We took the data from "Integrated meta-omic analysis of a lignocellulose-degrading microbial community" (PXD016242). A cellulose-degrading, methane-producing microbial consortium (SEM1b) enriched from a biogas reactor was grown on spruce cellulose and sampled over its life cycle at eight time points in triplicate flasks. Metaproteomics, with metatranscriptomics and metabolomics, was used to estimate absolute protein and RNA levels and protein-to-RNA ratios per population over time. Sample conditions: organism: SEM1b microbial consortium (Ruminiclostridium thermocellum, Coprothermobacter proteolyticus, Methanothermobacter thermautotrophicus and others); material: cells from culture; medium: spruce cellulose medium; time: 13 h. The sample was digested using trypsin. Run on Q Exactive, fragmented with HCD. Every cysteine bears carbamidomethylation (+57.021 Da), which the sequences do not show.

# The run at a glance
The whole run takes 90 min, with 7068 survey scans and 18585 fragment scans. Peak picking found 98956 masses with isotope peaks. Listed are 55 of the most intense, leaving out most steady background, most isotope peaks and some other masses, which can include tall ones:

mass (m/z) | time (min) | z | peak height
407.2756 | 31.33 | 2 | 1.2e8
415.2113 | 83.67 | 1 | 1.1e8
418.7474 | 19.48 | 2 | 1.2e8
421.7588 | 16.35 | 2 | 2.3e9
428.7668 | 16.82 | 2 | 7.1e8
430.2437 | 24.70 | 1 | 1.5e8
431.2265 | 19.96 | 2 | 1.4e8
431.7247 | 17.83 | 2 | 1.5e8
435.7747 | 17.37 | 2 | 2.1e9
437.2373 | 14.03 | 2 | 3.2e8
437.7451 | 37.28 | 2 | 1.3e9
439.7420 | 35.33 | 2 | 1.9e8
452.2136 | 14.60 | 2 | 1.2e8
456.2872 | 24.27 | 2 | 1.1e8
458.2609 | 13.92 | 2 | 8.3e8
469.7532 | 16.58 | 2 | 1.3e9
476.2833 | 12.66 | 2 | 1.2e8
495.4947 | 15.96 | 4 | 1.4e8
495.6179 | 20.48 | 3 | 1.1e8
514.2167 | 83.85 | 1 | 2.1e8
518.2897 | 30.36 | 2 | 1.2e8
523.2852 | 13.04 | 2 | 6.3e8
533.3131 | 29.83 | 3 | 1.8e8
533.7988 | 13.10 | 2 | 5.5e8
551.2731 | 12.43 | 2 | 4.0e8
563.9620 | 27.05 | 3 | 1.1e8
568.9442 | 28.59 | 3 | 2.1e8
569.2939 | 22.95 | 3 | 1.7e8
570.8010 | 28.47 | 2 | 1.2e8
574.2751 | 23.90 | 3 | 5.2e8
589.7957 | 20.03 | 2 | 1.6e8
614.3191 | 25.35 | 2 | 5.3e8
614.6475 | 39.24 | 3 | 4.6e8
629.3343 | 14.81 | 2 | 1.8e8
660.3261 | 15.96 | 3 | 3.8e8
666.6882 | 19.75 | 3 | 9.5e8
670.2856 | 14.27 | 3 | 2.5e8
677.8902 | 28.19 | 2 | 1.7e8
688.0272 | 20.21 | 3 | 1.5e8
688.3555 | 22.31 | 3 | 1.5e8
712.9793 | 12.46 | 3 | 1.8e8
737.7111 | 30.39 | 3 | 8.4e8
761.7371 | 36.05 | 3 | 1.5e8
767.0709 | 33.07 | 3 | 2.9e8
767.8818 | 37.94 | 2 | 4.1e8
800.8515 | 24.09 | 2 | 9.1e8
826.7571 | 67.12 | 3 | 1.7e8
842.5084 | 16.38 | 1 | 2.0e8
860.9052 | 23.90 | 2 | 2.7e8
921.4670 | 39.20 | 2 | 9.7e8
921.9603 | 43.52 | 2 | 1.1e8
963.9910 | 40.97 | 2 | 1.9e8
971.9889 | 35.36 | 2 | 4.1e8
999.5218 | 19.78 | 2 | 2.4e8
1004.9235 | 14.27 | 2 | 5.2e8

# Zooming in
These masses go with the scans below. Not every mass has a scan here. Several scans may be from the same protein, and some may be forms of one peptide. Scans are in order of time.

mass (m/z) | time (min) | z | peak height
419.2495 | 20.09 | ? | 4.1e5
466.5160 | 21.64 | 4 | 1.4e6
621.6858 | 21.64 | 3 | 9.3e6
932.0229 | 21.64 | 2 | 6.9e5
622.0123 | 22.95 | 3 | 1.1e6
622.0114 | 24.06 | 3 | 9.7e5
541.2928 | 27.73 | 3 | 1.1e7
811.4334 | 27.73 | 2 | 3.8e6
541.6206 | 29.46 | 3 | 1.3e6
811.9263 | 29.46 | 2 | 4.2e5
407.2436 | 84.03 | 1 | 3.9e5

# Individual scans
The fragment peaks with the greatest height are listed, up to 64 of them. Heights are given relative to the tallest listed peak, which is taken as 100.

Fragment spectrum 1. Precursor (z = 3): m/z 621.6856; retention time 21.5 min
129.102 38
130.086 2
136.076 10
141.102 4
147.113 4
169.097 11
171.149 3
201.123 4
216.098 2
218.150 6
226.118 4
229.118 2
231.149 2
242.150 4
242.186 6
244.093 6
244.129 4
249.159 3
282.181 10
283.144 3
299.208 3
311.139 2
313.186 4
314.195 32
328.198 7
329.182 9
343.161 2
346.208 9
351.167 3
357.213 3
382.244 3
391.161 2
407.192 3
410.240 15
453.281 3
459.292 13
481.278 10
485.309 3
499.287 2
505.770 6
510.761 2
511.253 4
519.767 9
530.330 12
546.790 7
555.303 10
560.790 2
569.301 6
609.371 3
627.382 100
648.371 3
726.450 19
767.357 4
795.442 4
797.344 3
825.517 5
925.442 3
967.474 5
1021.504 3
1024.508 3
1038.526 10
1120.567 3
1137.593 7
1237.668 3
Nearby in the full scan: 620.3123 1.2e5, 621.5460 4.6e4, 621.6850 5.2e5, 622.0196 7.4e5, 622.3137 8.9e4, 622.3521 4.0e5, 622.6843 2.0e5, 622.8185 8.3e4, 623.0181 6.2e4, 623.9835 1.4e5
Best match: LKDKYFNEVVPALQAK
Confidence: very strong
Protein: Large ribosomal subunit protein uL5 (rplE, A3DJI4, Acetivibrio thermocellus)
Annotation: 129.10 y1-H2O, 130.09 y1-NH3, 136.08 imm Y, 141.10 internal PA-CO, 147.11 y1, 169.10 internal PA, 201.12 y2-NH3, 216.10 internal NE-CO, 218.15 y2, 229.12 internal EV, 242.15 internal LQ, 242.19 b2, 244.09 internal NE, 244.13 internal KD, 282.18 internal PAL, 283.14 internal YF-CO, 311.14 internal YF, 313.19 internal ALQ, 314.20 y6 2+, 328.20 y3-H2O, 329.18 y3-NH3, 343.16 internal NEV, 346.21 y3, 357.21 b3, 391.16 internal FNE, 407.19 internal DKY, 410.24 internal PALQ, 459.29 y4, 481.28 internal PALQA, 485.31 b4, 510.76 b8-H2O 2+, 511.25 b8-NH3 2+, 519.77 b8 2+, 530.33 y5, 560.79 b9-NH3 2+, 569.30 b9 2+, 627.38 y6, 648.37 b5, 726.45 y7, 795.44 b6, 825.52 y8, 1021.50 b8-NH3, 1038.53 b8, 1120.57 b9-NH3, 1137.59 b9

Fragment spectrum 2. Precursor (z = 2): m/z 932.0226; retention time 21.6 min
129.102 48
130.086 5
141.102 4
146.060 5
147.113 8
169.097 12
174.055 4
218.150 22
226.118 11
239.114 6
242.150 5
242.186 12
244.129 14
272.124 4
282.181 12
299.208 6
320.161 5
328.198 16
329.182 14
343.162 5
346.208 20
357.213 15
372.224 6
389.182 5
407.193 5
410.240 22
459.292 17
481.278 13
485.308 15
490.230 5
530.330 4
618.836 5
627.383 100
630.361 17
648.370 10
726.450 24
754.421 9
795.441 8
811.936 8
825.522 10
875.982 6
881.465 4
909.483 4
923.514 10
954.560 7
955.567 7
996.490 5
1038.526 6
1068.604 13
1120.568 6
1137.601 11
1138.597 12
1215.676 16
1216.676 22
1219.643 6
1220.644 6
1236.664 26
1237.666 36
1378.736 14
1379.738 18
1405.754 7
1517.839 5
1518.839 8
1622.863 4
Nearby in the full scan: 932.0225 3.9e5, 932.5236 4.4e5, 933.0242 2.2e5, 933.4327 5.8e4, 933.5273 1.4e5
The same neutral mass as scan 1, in a different charge state and at about the same time. The peaks in common include scan 1's y1, y2, y3, y4, y5, y6, y7 and y8.
Best match: LKDKYFNEVVPALQAK
Confidence: very strong
Protein: Large ribosomal subunit protein uL5 (rplE, A3DJI4, Acetivibrio thermocellus)
Annotation: 129.10 y1-H2O, 130.09 y1-NH3, 141.10 internal PA-CO, 147.11 y1, 169.10 internal PA, 218.15 y2, 242.15 internal LQ, 242.19 b2, 244.13 internal KD, 282.18 internal PAL, 328.20 y3-H2O, 329.18 y3-NH3, 343.16 internal NEV, 346.21 y3, 357.21 b3, 372.22 internal KDK, 407.19 internal DKY, 410.24 internal PALQ, 459.29 y4, 481.28 internal PALQA, 485.31 b4, 490.23 internal FNEV, 530.33 y5, 618.84 b10 2+, 627.38 y6, 630.36 b5-H2O, 648.37 b5, 726.45 y7, 795.44 b6, 825.52 y8, 909.48 b7, 923.51 prec-NH3 2+, 954.56 y9, 955.57 y9 M+1, 1038.53 b8, 1068.60 y10, 1120.57 b9-NH3, 1137.60 b9, 1138.60 b9 M+1, 1215.68 y11, 1216.68 y11 M+1, 1219.64 b10-NH3, 1220.64 b10-NH3 M+1, 1236.66 b10, 1237.67 b10 M+1, 1378.74 y12, 1379.74 y12 M+1, 1517.84 b13, 1518.84 b13 M+1

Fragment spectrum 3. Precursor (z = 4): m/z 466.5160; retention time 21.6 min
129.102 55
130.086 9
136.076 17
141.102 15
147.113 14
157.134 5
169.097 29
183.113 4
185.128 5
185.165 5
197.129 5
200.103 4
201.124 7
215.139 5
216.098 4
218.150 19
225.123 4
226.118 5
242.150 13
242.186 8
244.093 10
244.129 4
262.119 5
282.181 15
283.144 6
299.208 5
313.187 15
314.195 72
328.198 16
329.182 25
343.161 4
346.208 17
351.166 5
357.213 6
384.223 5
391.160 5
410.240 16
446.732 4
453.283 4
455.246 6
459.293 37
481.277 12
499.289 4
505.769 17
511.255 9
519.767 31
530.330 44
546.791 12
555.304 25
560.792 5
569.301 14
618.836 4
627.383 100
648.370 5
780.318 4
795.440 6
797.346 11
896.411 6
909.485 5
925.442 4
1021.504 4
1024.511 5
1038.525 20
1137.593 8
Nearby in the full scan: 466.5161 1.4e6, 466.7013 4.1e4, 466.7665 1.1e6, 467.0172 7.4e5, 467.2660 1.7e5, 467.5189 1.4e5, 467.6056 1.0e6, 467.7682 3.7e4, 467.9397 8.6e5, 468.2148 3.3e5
The same neutral mass as scan 1, at another charge and at about the same time. The peaks in common include scan 1's b9 2+, y1, y2, y3, y4, y5, y6 and y6 2+.
Best match: LKDKYFNEVVPALQAK
Confidence: very strong
Protein: Large ribosomal subunit protein uL5 (rplE, A3DJI4, Acetivibrio thermocellus)
Annotation: 129.10 y1-H2O, 130.09 y1-NH3, 136.08 imm Y, 141.10 internal PA-CO, 147.11 y1, 157.13 internal AL-CO, 169.10 internal PA, 185.13 internal AL, 197.13 internal VP, 200.10 internal QA, 201.12 y2-NH3, 216.10 internal NE-CO, 218.15 y2, 242.15 internal LQ, 242.19 b2, 244.09 internal NE, 244.13 internal KD, 262.12 internal FN, 282.18 internal PAL, 313.19 internal ALQ, 314.20 y6 2+, 328.20 y3-H2O, 329.18 y3-NH3, 343.16 internal NEV, 346.21 y3, 357.21 b3, 384.22 internal ALQA, 391.16 internal FNE, 410.24 internal PALQ, 446.73 b7-NH3 2+, 455.25 b7 2+, 459.29 y4, 481.28 internal PALQA, 511.26 b8-NH3 2+, 519.77 b8 2+, 530.33 y5, 560.79 b9-NH3 2+, 569.30 b9 2+, 618.84 b10 2+, 627.38 y6, 648.37 b5, 795.44 b6, 909.49 b7, 1021.50 b8-NH3, 1038.53 b8, 1137.59 b9

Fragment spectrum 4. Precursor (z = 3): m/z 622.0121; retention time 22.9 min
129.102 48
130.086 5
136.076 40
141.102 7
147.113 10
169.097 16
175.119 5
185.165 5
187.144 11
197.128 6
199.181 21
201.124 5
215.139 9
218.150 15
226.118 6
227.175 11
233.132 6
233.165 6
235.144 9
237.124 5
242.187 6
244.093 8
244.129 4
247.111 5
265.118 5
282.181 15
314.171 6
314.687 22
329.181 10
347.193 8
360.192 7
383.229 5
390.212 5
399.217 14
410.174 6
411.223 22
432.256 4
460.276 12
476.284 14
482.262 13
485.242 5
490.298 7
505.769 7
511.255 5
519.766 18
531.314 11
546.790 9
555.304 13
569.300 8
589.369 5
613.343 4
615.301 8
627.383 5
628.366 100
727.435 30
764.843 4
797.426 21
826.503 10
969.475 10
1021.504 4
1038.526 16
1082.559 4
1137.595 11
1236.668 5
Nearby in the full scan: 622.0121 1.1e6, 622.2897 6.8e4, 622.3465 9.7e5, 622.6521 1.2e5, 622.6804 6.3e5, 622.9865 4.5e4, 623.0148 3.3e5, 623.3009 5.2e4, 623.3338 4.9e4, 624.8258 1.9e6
Against scan 1, this peptide measures about 0.98 Da heavier. The peaks in common include scan 1's b2, b8, b8 2+, b9, b9 2+, y1 and y2. Shifted by that mass, divided by the ion's charge: that scan's y3 to 347.19, y4 to 460.28, y5 to 531.31, y6 to 628.37, y6 2+ to 314.69.
Best match: LKDKYFNEVVPALQ[Deamidated]AK
Confidence: very strong
Protein: Large ribosomal subunit protein uL5 (rplE, A3DJI4, Acetivibrio thermocellus)
Annotation: 129.10 y1-H2O, 130.09 y1-NH3, 136.08 imm Y, 141.10 internal PA-CO, 147.11 y1, 169.10 internal PA, 197.13 internal VP, 201.12 y2-NH3, 218.15 y2, 242.19 b2, 244.09 internal NE, 244.13 internal KD, 282.18 internal PAL, 314.17 internal ALQ[Deamidated], 314.69 y6 2+, 329.18 y3-H2O, 347.19 y3, 411.22 internal PALQ[Deamidated], 460.28 y4, 482.26 internal PALQ[Deamidated]A, 511.26 b8-NH3 2+, 519.77 b8 2+, 531.31 y5, 569.30 b9 2+, 628.37 y6, 727.44 y7, 826.50 y8, 1021.50 b8-NH3, 1038.53 b8, 1137.60 b9, 1236.67 b10

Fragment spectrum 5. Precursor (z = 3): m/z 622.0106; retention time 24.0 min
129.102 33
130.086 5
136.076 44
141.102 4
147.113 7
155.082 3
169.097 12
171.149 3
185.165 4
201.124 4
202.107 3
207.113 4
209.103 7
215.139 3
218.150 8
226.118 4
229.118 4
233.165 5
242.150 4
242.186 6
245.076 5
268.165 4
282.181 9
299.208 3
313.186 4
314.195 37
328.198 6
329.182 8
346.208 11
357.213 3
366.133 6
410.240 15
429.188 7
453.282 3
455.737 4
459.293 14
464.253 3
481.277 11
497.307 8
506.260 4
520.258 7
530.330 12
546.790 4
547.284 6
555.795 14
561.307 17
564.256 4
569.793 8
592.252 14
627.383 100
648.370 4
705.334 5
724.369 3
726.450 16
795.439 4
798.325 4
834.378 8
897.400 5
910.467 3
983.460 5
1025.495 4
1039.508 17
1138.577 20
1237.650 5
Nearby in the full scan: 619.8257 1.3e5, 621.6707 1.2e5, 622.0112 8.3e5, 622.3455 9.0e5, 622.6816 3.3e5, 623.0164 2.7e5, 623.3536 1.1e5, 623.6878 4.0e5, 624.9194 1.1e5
Same precursor as scan 4. A modification may sit on another residue here, which would move the fragments between the two sites. Shared peaks include that scan's b2, y1 and y2.
Best match: LKDKYFN[Deamidated]EVVPALQAK
Confidence: very strong
Protein: Large ribosomal subunit protein uL5 (rplE, A3DJI4, Acetivibrio thermocellus)
Annotation: 129.10 y1-H2O, 130.09 y1-NH3, 136.08 imm Y, 141.10 internal PA-CO, 147.11 y1, 169.10 internal PA, 201.12 y2-NH3, 218.15 y2, 229.12 internal EV, 242.15 internal LQ, 242.19 b2, 245.08 internal N[Deamidated]E, 268.17 internal VPA, 282.18 internal PAL, 313.19 internal ALQ, 314.20 y6 2+, 328.20 y3-H2O, 329.18 y3-NH3, 346.21 y3, 357.21 b3, 410.24 internal PALQ, 455.74 b7 2+, 459.29 y4, 481.28 internal PALQA, 520.26 b8 2+, 530.33 y5, 569.79 b9 2+, 627.38 y6, 648.37 b5, 726.45 y7, 795.44 b6, 910.47 b7, 1039.51 b8, 1138.58 b9, 1237.65 b10

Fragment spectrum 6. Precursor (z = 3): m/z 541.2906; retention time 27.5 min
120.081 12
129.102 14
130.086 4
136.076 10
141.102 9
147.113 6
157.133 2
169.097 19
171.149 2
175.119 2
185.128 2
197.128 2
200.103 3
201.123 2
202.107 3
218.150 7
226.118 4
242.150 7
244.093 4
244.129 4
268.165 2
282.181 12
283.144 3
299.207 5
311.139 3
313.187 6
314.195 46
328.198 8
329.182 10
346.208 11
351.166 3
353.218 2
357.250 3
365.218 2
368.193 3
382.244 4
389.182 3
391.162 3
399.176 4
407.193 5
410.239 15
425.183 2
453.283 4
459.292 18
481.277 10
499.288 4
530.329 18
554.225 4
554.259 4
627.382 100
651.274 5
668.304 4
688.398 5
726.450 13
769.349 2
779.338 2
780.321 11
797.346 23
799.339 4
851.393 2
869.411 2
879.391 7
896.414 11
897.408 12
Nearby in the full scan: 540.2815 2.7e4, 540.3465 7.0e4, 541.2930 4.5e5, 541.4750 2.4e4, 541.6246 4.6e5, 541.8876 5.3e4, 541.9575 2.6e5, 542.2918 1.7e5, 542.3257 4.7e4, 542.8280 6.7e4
Relative to scan 2, the neutral mass is about 241.18 Da lighter. The peaks in common include scan 2's y1, y2, y3, y4, y5, y6 and y7. Shifted by that mass: scan 2's b4 to 244.13 (b2 here), b5 to 407.19 (b3 here), b6 to 554.26 (b4 here), b7 to 668.30 (b5 here), b8 to 797.35 (b6 here).
Best match: DKYFNEVVPALQAK
Confidence: very strong
Protein: Large ribosomal subunit protein uL5 (rplE, A3DJI4, Acetivibrio thermocellus)
Annotation: 120.08 imm F, 129.10 y1-H2O, 130.09 y1-NH3, 136.08 imm Y, 141.10 internal PA-CO, 147.11 y1, 157.13 internal AL-CO, 169.10 internal PA, 185.13 internal AL, 197.13 internal VP, 200.10 internal QA, 201.12 y2-NH3, 218.15 y2, 226.12 b2-H2O, 242.15 internal LQ, 244.09 internal NE, 244.13 b2, 268.17 internal VPA, 282.18 internal PAL, 283.14 internal YF-CO, 311.14 internal YF, 313.19 internal ALQ, 314.20 y6 2+, 328.20 y3-H2O, 329.18 y3-NH3, 346.21 y3, 389.18 b3-H2O, 391.16 internal FNE, 399.18 b6 2+, 407.19 b3, 410.24 internal PALQ, 425.18 internal YFN, 459.29 y4, 481.28 internal PALQA, 530.33 y5, 554.23 internal YFNE, 554.26 b4, 627.38 y6, 651.27 b5-NH3, 668.30 b5, 726.45 y7, 769.35 a6, 779.34 b6-H2O, 780.32 b6-NH3, 797.35 b6, 879.39 b7-NH3, 896.41 b7

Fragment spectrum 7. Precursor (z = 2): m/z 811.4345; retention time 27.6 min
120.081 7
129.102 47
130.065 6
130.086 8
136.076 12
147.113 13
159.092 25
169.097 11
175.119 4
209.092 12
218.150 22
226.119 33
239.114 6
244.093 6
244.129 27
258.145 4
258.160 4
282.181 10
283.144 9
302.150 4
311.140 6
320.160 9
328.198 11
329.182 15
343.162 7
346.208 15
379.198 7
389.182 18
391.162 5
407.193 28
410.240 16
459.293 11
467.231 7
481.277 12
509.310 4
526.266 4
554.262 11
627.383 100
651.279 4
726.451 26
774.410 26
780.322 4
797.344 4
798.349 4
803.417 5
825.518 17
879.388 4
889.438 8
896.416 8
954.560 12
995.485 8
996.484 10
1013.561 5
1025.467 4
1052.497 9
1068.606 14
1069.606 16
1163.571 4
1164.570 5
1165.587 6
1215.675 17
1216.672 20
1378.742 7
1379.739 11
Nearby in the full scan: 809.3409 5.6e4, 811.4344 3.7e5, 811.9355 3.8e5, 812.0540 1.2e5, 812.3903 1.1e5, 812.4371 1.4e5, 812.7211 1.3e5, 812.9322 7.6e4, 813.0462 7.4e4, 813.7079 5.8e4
The same neutral mass as scan 6, in a different charge state and at about the same time. Shared peaks include scan 6's b6, b7, y1, y2, y3, y4, y6 and y7.
Best match: DKYFNEVVPALQAK
Confidence: very strong
Protein: Large ribosomal subunit protein uL5 (rplE, A3DJI4, Acetivibrio thermocellus)
Annotation: 120.08 imm F, 129.10 y1-H2O, 130.09 y1-NH3, 136.08 imm Y, 147.11 y1, 169.10 internal PA, 218.15 y2, 226.12 b2-H2O, 244.09 internal NE, 244.13 b2, 282.18 internal PAL, 283.14 internal YF-CO, 311.14 internal YF, 328.20 y3-H2O, 329.18 y3-NH3, 343.16 internal NEV, 346.21 y3, 379.20 a3, 389.18 b3-H2O, 391.16 internal FNE, 407.19 b3, 410.24 internal PALQ, 459.29 y4, 481.28 internal PALQA, 526.27 a4, 554.26 b4, 627.38 y6, 651.28 b5-NH3, 726.45 y7, 780.32 b6-NH3, 797.34 b6, 825.52 y8, 879.39 b7-NH3, 896.42 b7, 954.56 y9, 995.49 b8, 996.48 b8 M+1, 1068.61 y10, 1069.61 y10 M+1, 1163.57 b10, 1164.57 b10 M+1, 1215.68 y11, 1216.67 y11 M+1, 1378.74 y12

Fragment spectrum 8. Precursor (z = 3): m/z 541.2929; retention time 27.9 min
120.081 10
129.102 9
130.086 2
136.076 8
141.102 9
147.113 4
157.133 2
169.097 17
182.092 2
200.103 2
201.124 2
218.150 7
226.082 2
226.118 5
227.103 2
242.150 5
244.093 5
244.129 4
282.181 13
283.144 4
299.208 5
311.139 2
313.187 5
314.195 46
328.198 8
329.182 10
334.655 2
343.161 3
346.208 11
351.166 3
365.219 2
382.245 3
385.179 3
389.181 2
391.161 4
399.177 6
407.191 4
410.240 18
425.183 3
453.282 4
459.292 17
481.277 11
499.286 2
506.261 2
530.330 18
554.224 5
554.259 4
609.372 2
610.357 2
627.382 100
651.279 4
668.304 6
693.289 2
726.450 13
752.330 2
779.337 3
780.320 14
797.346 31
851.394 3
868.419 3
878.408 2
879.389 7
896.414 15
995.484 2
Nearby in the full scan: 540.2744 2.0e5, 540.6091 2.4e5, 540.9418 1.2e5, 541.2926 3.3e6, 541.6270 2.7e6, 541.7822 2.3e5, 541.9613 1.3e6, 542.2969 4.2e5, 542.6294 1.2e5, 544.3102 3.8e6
The same neutral mass as scan 7, in a different charge state and at about the same time. Recurring here: scan 7's b7, b8, y1, y2, y3, y4, y6 and y7.
Best match: DKYFNEVVPALQAK
Confidence: very strong
Protein: Large ribosomal subunit protein uL5 (rplE, A3DJI4, Acetivibrio thermocellus)
Annotation: 120.08 imm F, 129.10 y1-H2O, 130.09 y1-NH3, 136.08 imm Y, 141.10 internal PA-CO, 147.11 y1, 169.10 internal PA, 200.10 internal QA, 201.12 y2-NH3, 218.15 y2, 226.08 internal NE-H2O, 226.12 b2-H2O, 227.10 b2-NH3, 242.15 internal LQ, 244.09 internal NE, 244.13 b2, 282.18 internal PAL, 283.14 internal YF-CO, 311.14 internal YF, 313.19 internal ALQ, 314.20 y6 2+, 328.20 y3-H2O, 329.18 y3-NH3, 334.66 b5 2+, 343.16 internal NEV, 346.21 y3, 389.18 b3-H2O, 391.16 internal FNE, 399.18 b6 2+, 407.19 b3, 410.24 internal PALQ, 425.18 internal YFN, 459.29 y4, 481.28 internal PALQA, 530.33 y5, 554.22 internal YFNE, 554.26 b4, 610.36 y6-NH3, 627.38 y6, 651.28 b5-NH3, 668.30 b5, 726.45 y7, 779.34 b6-H2O, 780.32 b6-NH3, 797.35 b6, 868.42 a7, 878.41 b7-H2O, 879.39 b7-NH3, 896.41 b7, 995.48 b8

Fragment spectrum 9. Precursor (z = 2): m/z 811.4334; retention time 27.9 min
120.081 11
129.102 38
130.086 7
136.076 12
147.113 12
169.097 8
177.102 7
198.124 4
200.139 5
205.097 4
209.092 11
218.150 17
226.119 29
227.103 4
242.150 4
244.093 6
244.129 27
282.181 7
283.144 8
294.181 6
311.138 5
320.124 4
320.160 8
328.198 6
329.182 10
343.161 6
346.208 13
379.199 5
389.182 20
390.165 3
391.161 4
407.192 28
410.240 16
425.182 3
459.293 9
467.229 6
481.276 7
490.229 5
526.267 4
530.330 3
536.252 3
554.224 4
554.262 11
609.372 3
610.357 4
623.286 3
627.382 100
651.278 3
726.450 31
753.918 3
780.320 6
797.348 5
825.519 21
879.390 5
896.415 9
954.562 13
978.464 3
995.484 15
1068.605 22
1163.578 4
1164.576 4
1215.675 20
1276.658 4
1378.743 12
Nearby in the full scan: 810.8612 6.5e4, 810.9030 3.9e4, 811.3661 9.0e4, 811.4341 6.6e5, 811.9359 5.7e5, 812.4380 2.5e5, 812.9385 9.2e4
Same precursor as scan 7 and at about the same time. Recurring here: scan 7's y4, y6, y7, y8, y9, y10, y11 and y12.
Best match: DKYFNEVVPALQAK
Confidence: very strong
Protein: Large ribosomal subunit protein uL5 (rplE, A3DJI4, Acetivibrio thermocellus)
Annotation: 120.08 imm F, 129.10 y1-H2O, 130.09 y1-NH3, 136.08 imm Y, 147.11 y1, 169.10 internal PA, 200.14 y2-H2O, 218.15 y2, 226.12 b2-H2O, 227.10 b2-NH3, 242.15 internal LQ, 244.09 internal NE, 244.13 b2, 282.18 internal PAL, 283.14 internal YF-CO, 311.14 internal YF, 328.20 y3-H2O, 329.18 y3-NH3, 343.16 internal NEV, 346.21 y3, 379.20 a3, 389.18 b3-H2O, 390.17 b3-NH3, 391.16 internal FNE, 407.19 b3, 410.24 internal PALQ, 425.18 internal YFN, 459.29 y4, 481.28 internal PALQA, 490.23 internal FNEV, 526.27 a4, 530.33 y5, 536.25 b4-H2O, 554.22 internal YFNE, 554.26 b4, 610.36 y6-NH3, 627.38 y6, 651.28 b5-NH3, 726.45 y7, 753.92 y13 2+, 780.32 b6-NH3, 797.35 b6, 825.52 y8, 879.39 b7-NH3, 896.42 b7, 954.56 y9, 978.46 b8-NH3, 995.48 b8, 1068.61 y10, 1163.58 b10, 1164.58 b10 M+1, 1215.68 y11, 1276.66 b11, 1378.74 y12

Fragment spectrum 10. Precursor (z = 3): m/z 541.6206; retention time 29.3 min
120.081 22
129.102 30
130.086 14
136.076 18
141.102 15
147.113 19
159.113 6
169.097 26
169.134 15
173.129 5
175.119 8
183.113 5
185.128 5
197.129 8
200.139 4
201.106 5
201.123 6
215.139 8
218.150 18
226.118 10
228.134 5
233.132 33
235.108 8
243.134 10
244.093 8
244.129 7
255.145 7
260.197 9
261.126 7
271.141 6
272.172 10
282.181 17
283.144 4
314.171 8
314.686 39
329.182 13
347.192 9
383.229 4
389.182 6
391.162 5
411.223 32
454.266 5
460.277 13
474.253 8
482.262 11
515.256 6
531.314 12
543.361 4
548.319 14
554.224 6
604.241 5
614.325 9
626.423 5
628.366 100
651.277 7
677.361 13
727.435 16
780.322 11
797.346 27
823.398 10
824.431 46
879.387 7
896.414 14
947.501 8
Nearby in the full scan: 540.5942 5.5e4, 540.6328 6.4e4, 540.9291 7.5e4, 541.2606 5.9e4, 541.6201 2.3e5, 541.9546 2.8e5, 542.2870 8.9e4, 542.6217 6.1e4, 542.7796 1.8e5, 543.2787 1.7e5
Compared with scan 8, this peptide measures about 0.98 Da heavier. The peaks in common include that scan's b2, b6, b7, y1 and y2. Shifted by that mass, divided by the ion's charge: scan 8's y3 to 347.19, y4 to 460.28, y5 to 531.31, y6 to 628.37, y6 2+ to 314.69.
Best match: DKYFNEVVPALQ[Deamidated]AK
Confidence: very strong
Protein: Large ribosomal subunit protein uL5 (rplE, A3DJI4, Acetivibrio thermocellus)
Annotation: 120.08 imm F, 129.10 y1-H2O, 130.09 y1-NH3, 136.08 imm Y, 141.10 internal PA-CO, 147.11 y1, 169.10 internal PA, 169.13 internal VP-CO, 185.13 internal AL, 197.13 internal VP, 200.14 y2-H2O, 201.12 y2-NH3, 215.14 internal LQ[Deamidated]-CO, 218.15 y2, 226.12 b2-H2O, 243.13 internal LQ[Deamidated], 244.09 internal NE, 244.13 b2, 282.18 internal PAL, 314.17 internal ALQ[Deamidated], 314.69 y6 2+, 329.18 y3-H2O, 347.19 y3, 389.18 b3-H2O, 391.16 internal FNE, 411.22 internal PALQ[Deamidated], 460.28 y4, 482.26 internal PALQ[Deamidated]A, 531.31 y5, 554.22 internal YFNE, 628.37 y6, 651.28 b5-NH3, 727.44 y7, 780.32 b6-NH3, 797.35 b6, 879.39 b7-NH3, 896.41 b7

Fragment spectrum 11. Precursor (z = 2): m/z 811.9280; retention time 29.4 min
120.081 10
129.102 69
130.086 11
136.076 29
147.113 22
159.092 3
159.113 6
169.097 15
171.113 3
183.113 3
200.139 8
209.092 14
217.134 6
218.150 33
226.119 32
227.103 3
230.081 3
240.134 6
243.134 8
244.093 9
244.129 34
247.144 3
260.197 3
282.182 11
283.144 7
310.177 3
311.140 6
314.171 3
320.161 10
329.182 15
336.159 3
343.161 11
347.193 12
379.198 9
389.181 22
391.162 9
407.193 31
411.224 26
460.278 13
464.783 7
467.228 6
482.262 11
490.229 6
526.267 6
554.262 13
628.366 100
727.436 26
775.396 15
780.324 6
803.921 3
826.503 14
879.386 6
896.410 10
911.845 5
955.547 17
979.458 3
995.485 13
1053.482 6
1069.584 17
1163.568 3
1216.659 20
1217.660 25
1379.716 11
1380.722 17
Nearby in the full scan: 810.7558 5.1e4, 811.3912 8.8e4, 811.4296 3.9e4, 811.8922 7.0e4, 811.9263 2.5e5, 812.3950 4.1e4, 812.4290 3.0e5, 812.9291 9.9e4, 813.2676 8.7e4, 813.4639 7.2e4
The same neutral mass as scan 10, at another charge and at about the same time. The peaks in common include scan 10's b2, b7, y1, y2, y3, y4, y6 and y7.
Best match: DKYFNEVVPALQ[Deamidated]AK
Confidence: very strong
Protein: Large ribosomal subunit protein uL5 (rplE, A3DJI4, Acetivibrio thermocellus)
Annotation: 120.08 imm F, 129.10 y1-H2O, 130.09 y1-NH3, 136.08 imm Y, 147.11 y1, 169.10 internal PA, 200.14 y2-H2O, 218.15 y2, 226.12 b2-H2O, 227.10 b2-NH3, 243.13 internal LQ[Deamidated], 244.09 internal NE, 244.13 b2, 282.18 internal PAL, 283.14 internal YF-CO, 311.14 internal YF, 314.17 internal ALQ[Deamidated], 329.18 y3-H2O, 343.16 internal NEV, 347.19 y3, 379.20 a3, 389.18 b3-H2O, 391.16 internal FNE, 407.19 b3, 411.22 internal PALQ[Deamidated], 460.28 y4, 482.26 internal PALQ[Deamidated]A, 490.23 internal FNEV, 526.27 a4, 554.26 b4, 628.37 y6, 727.44 y7, 780.32 b6-NH3, 826.50 y8, 879.39 b7-NH3, 896.41 b7, 955.55 y9, 995.49 b8, 1069.58 y10, 1163.57 b10, 1216.66 y11, 1217.66 y11 M+1, 1379.72 y12, 1380.72 y12 M+1

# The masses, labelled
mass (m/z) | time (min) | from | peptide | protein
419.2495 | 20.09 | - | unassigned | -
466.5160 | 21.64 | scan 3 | LKDKYFNEVVPALQAK | rplE
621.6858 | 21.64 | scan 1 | LKDKYFNEVVPALQAK | rplE
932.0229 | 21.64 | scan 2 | LKDKYFNEVVPALQAK | rplE
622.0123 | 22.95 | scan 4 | LKDKYFNEVVPALQ[Deamidated]AK | rplE
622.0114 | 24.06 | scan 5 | LKDKYFN[Deamidated]EVVPALQAK | rplE
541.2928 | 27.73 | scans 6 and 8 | DKYFNEVVPALQAK | rplE
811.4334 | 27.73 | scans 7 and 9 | DKYFNEVVPALQAK | rplE
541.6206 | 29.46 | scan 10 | DKYFNEVVPALQ[Deamidated]AK | rplE
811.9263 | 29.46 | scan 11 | DKYFNEVVPALQ[Deamidated]AK | rplE
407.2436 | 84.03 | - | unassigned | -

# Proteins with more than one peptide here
- Scans 1, 2, 3, 4, 5, 6, 7, 8, 9, 10 and 11: 2 peptides of Large ribosomal subunit protein uL5 (rplE, A3DJI4, Acetivibrio thermocellus). These scans cover residues 6-21 of its 182 residues.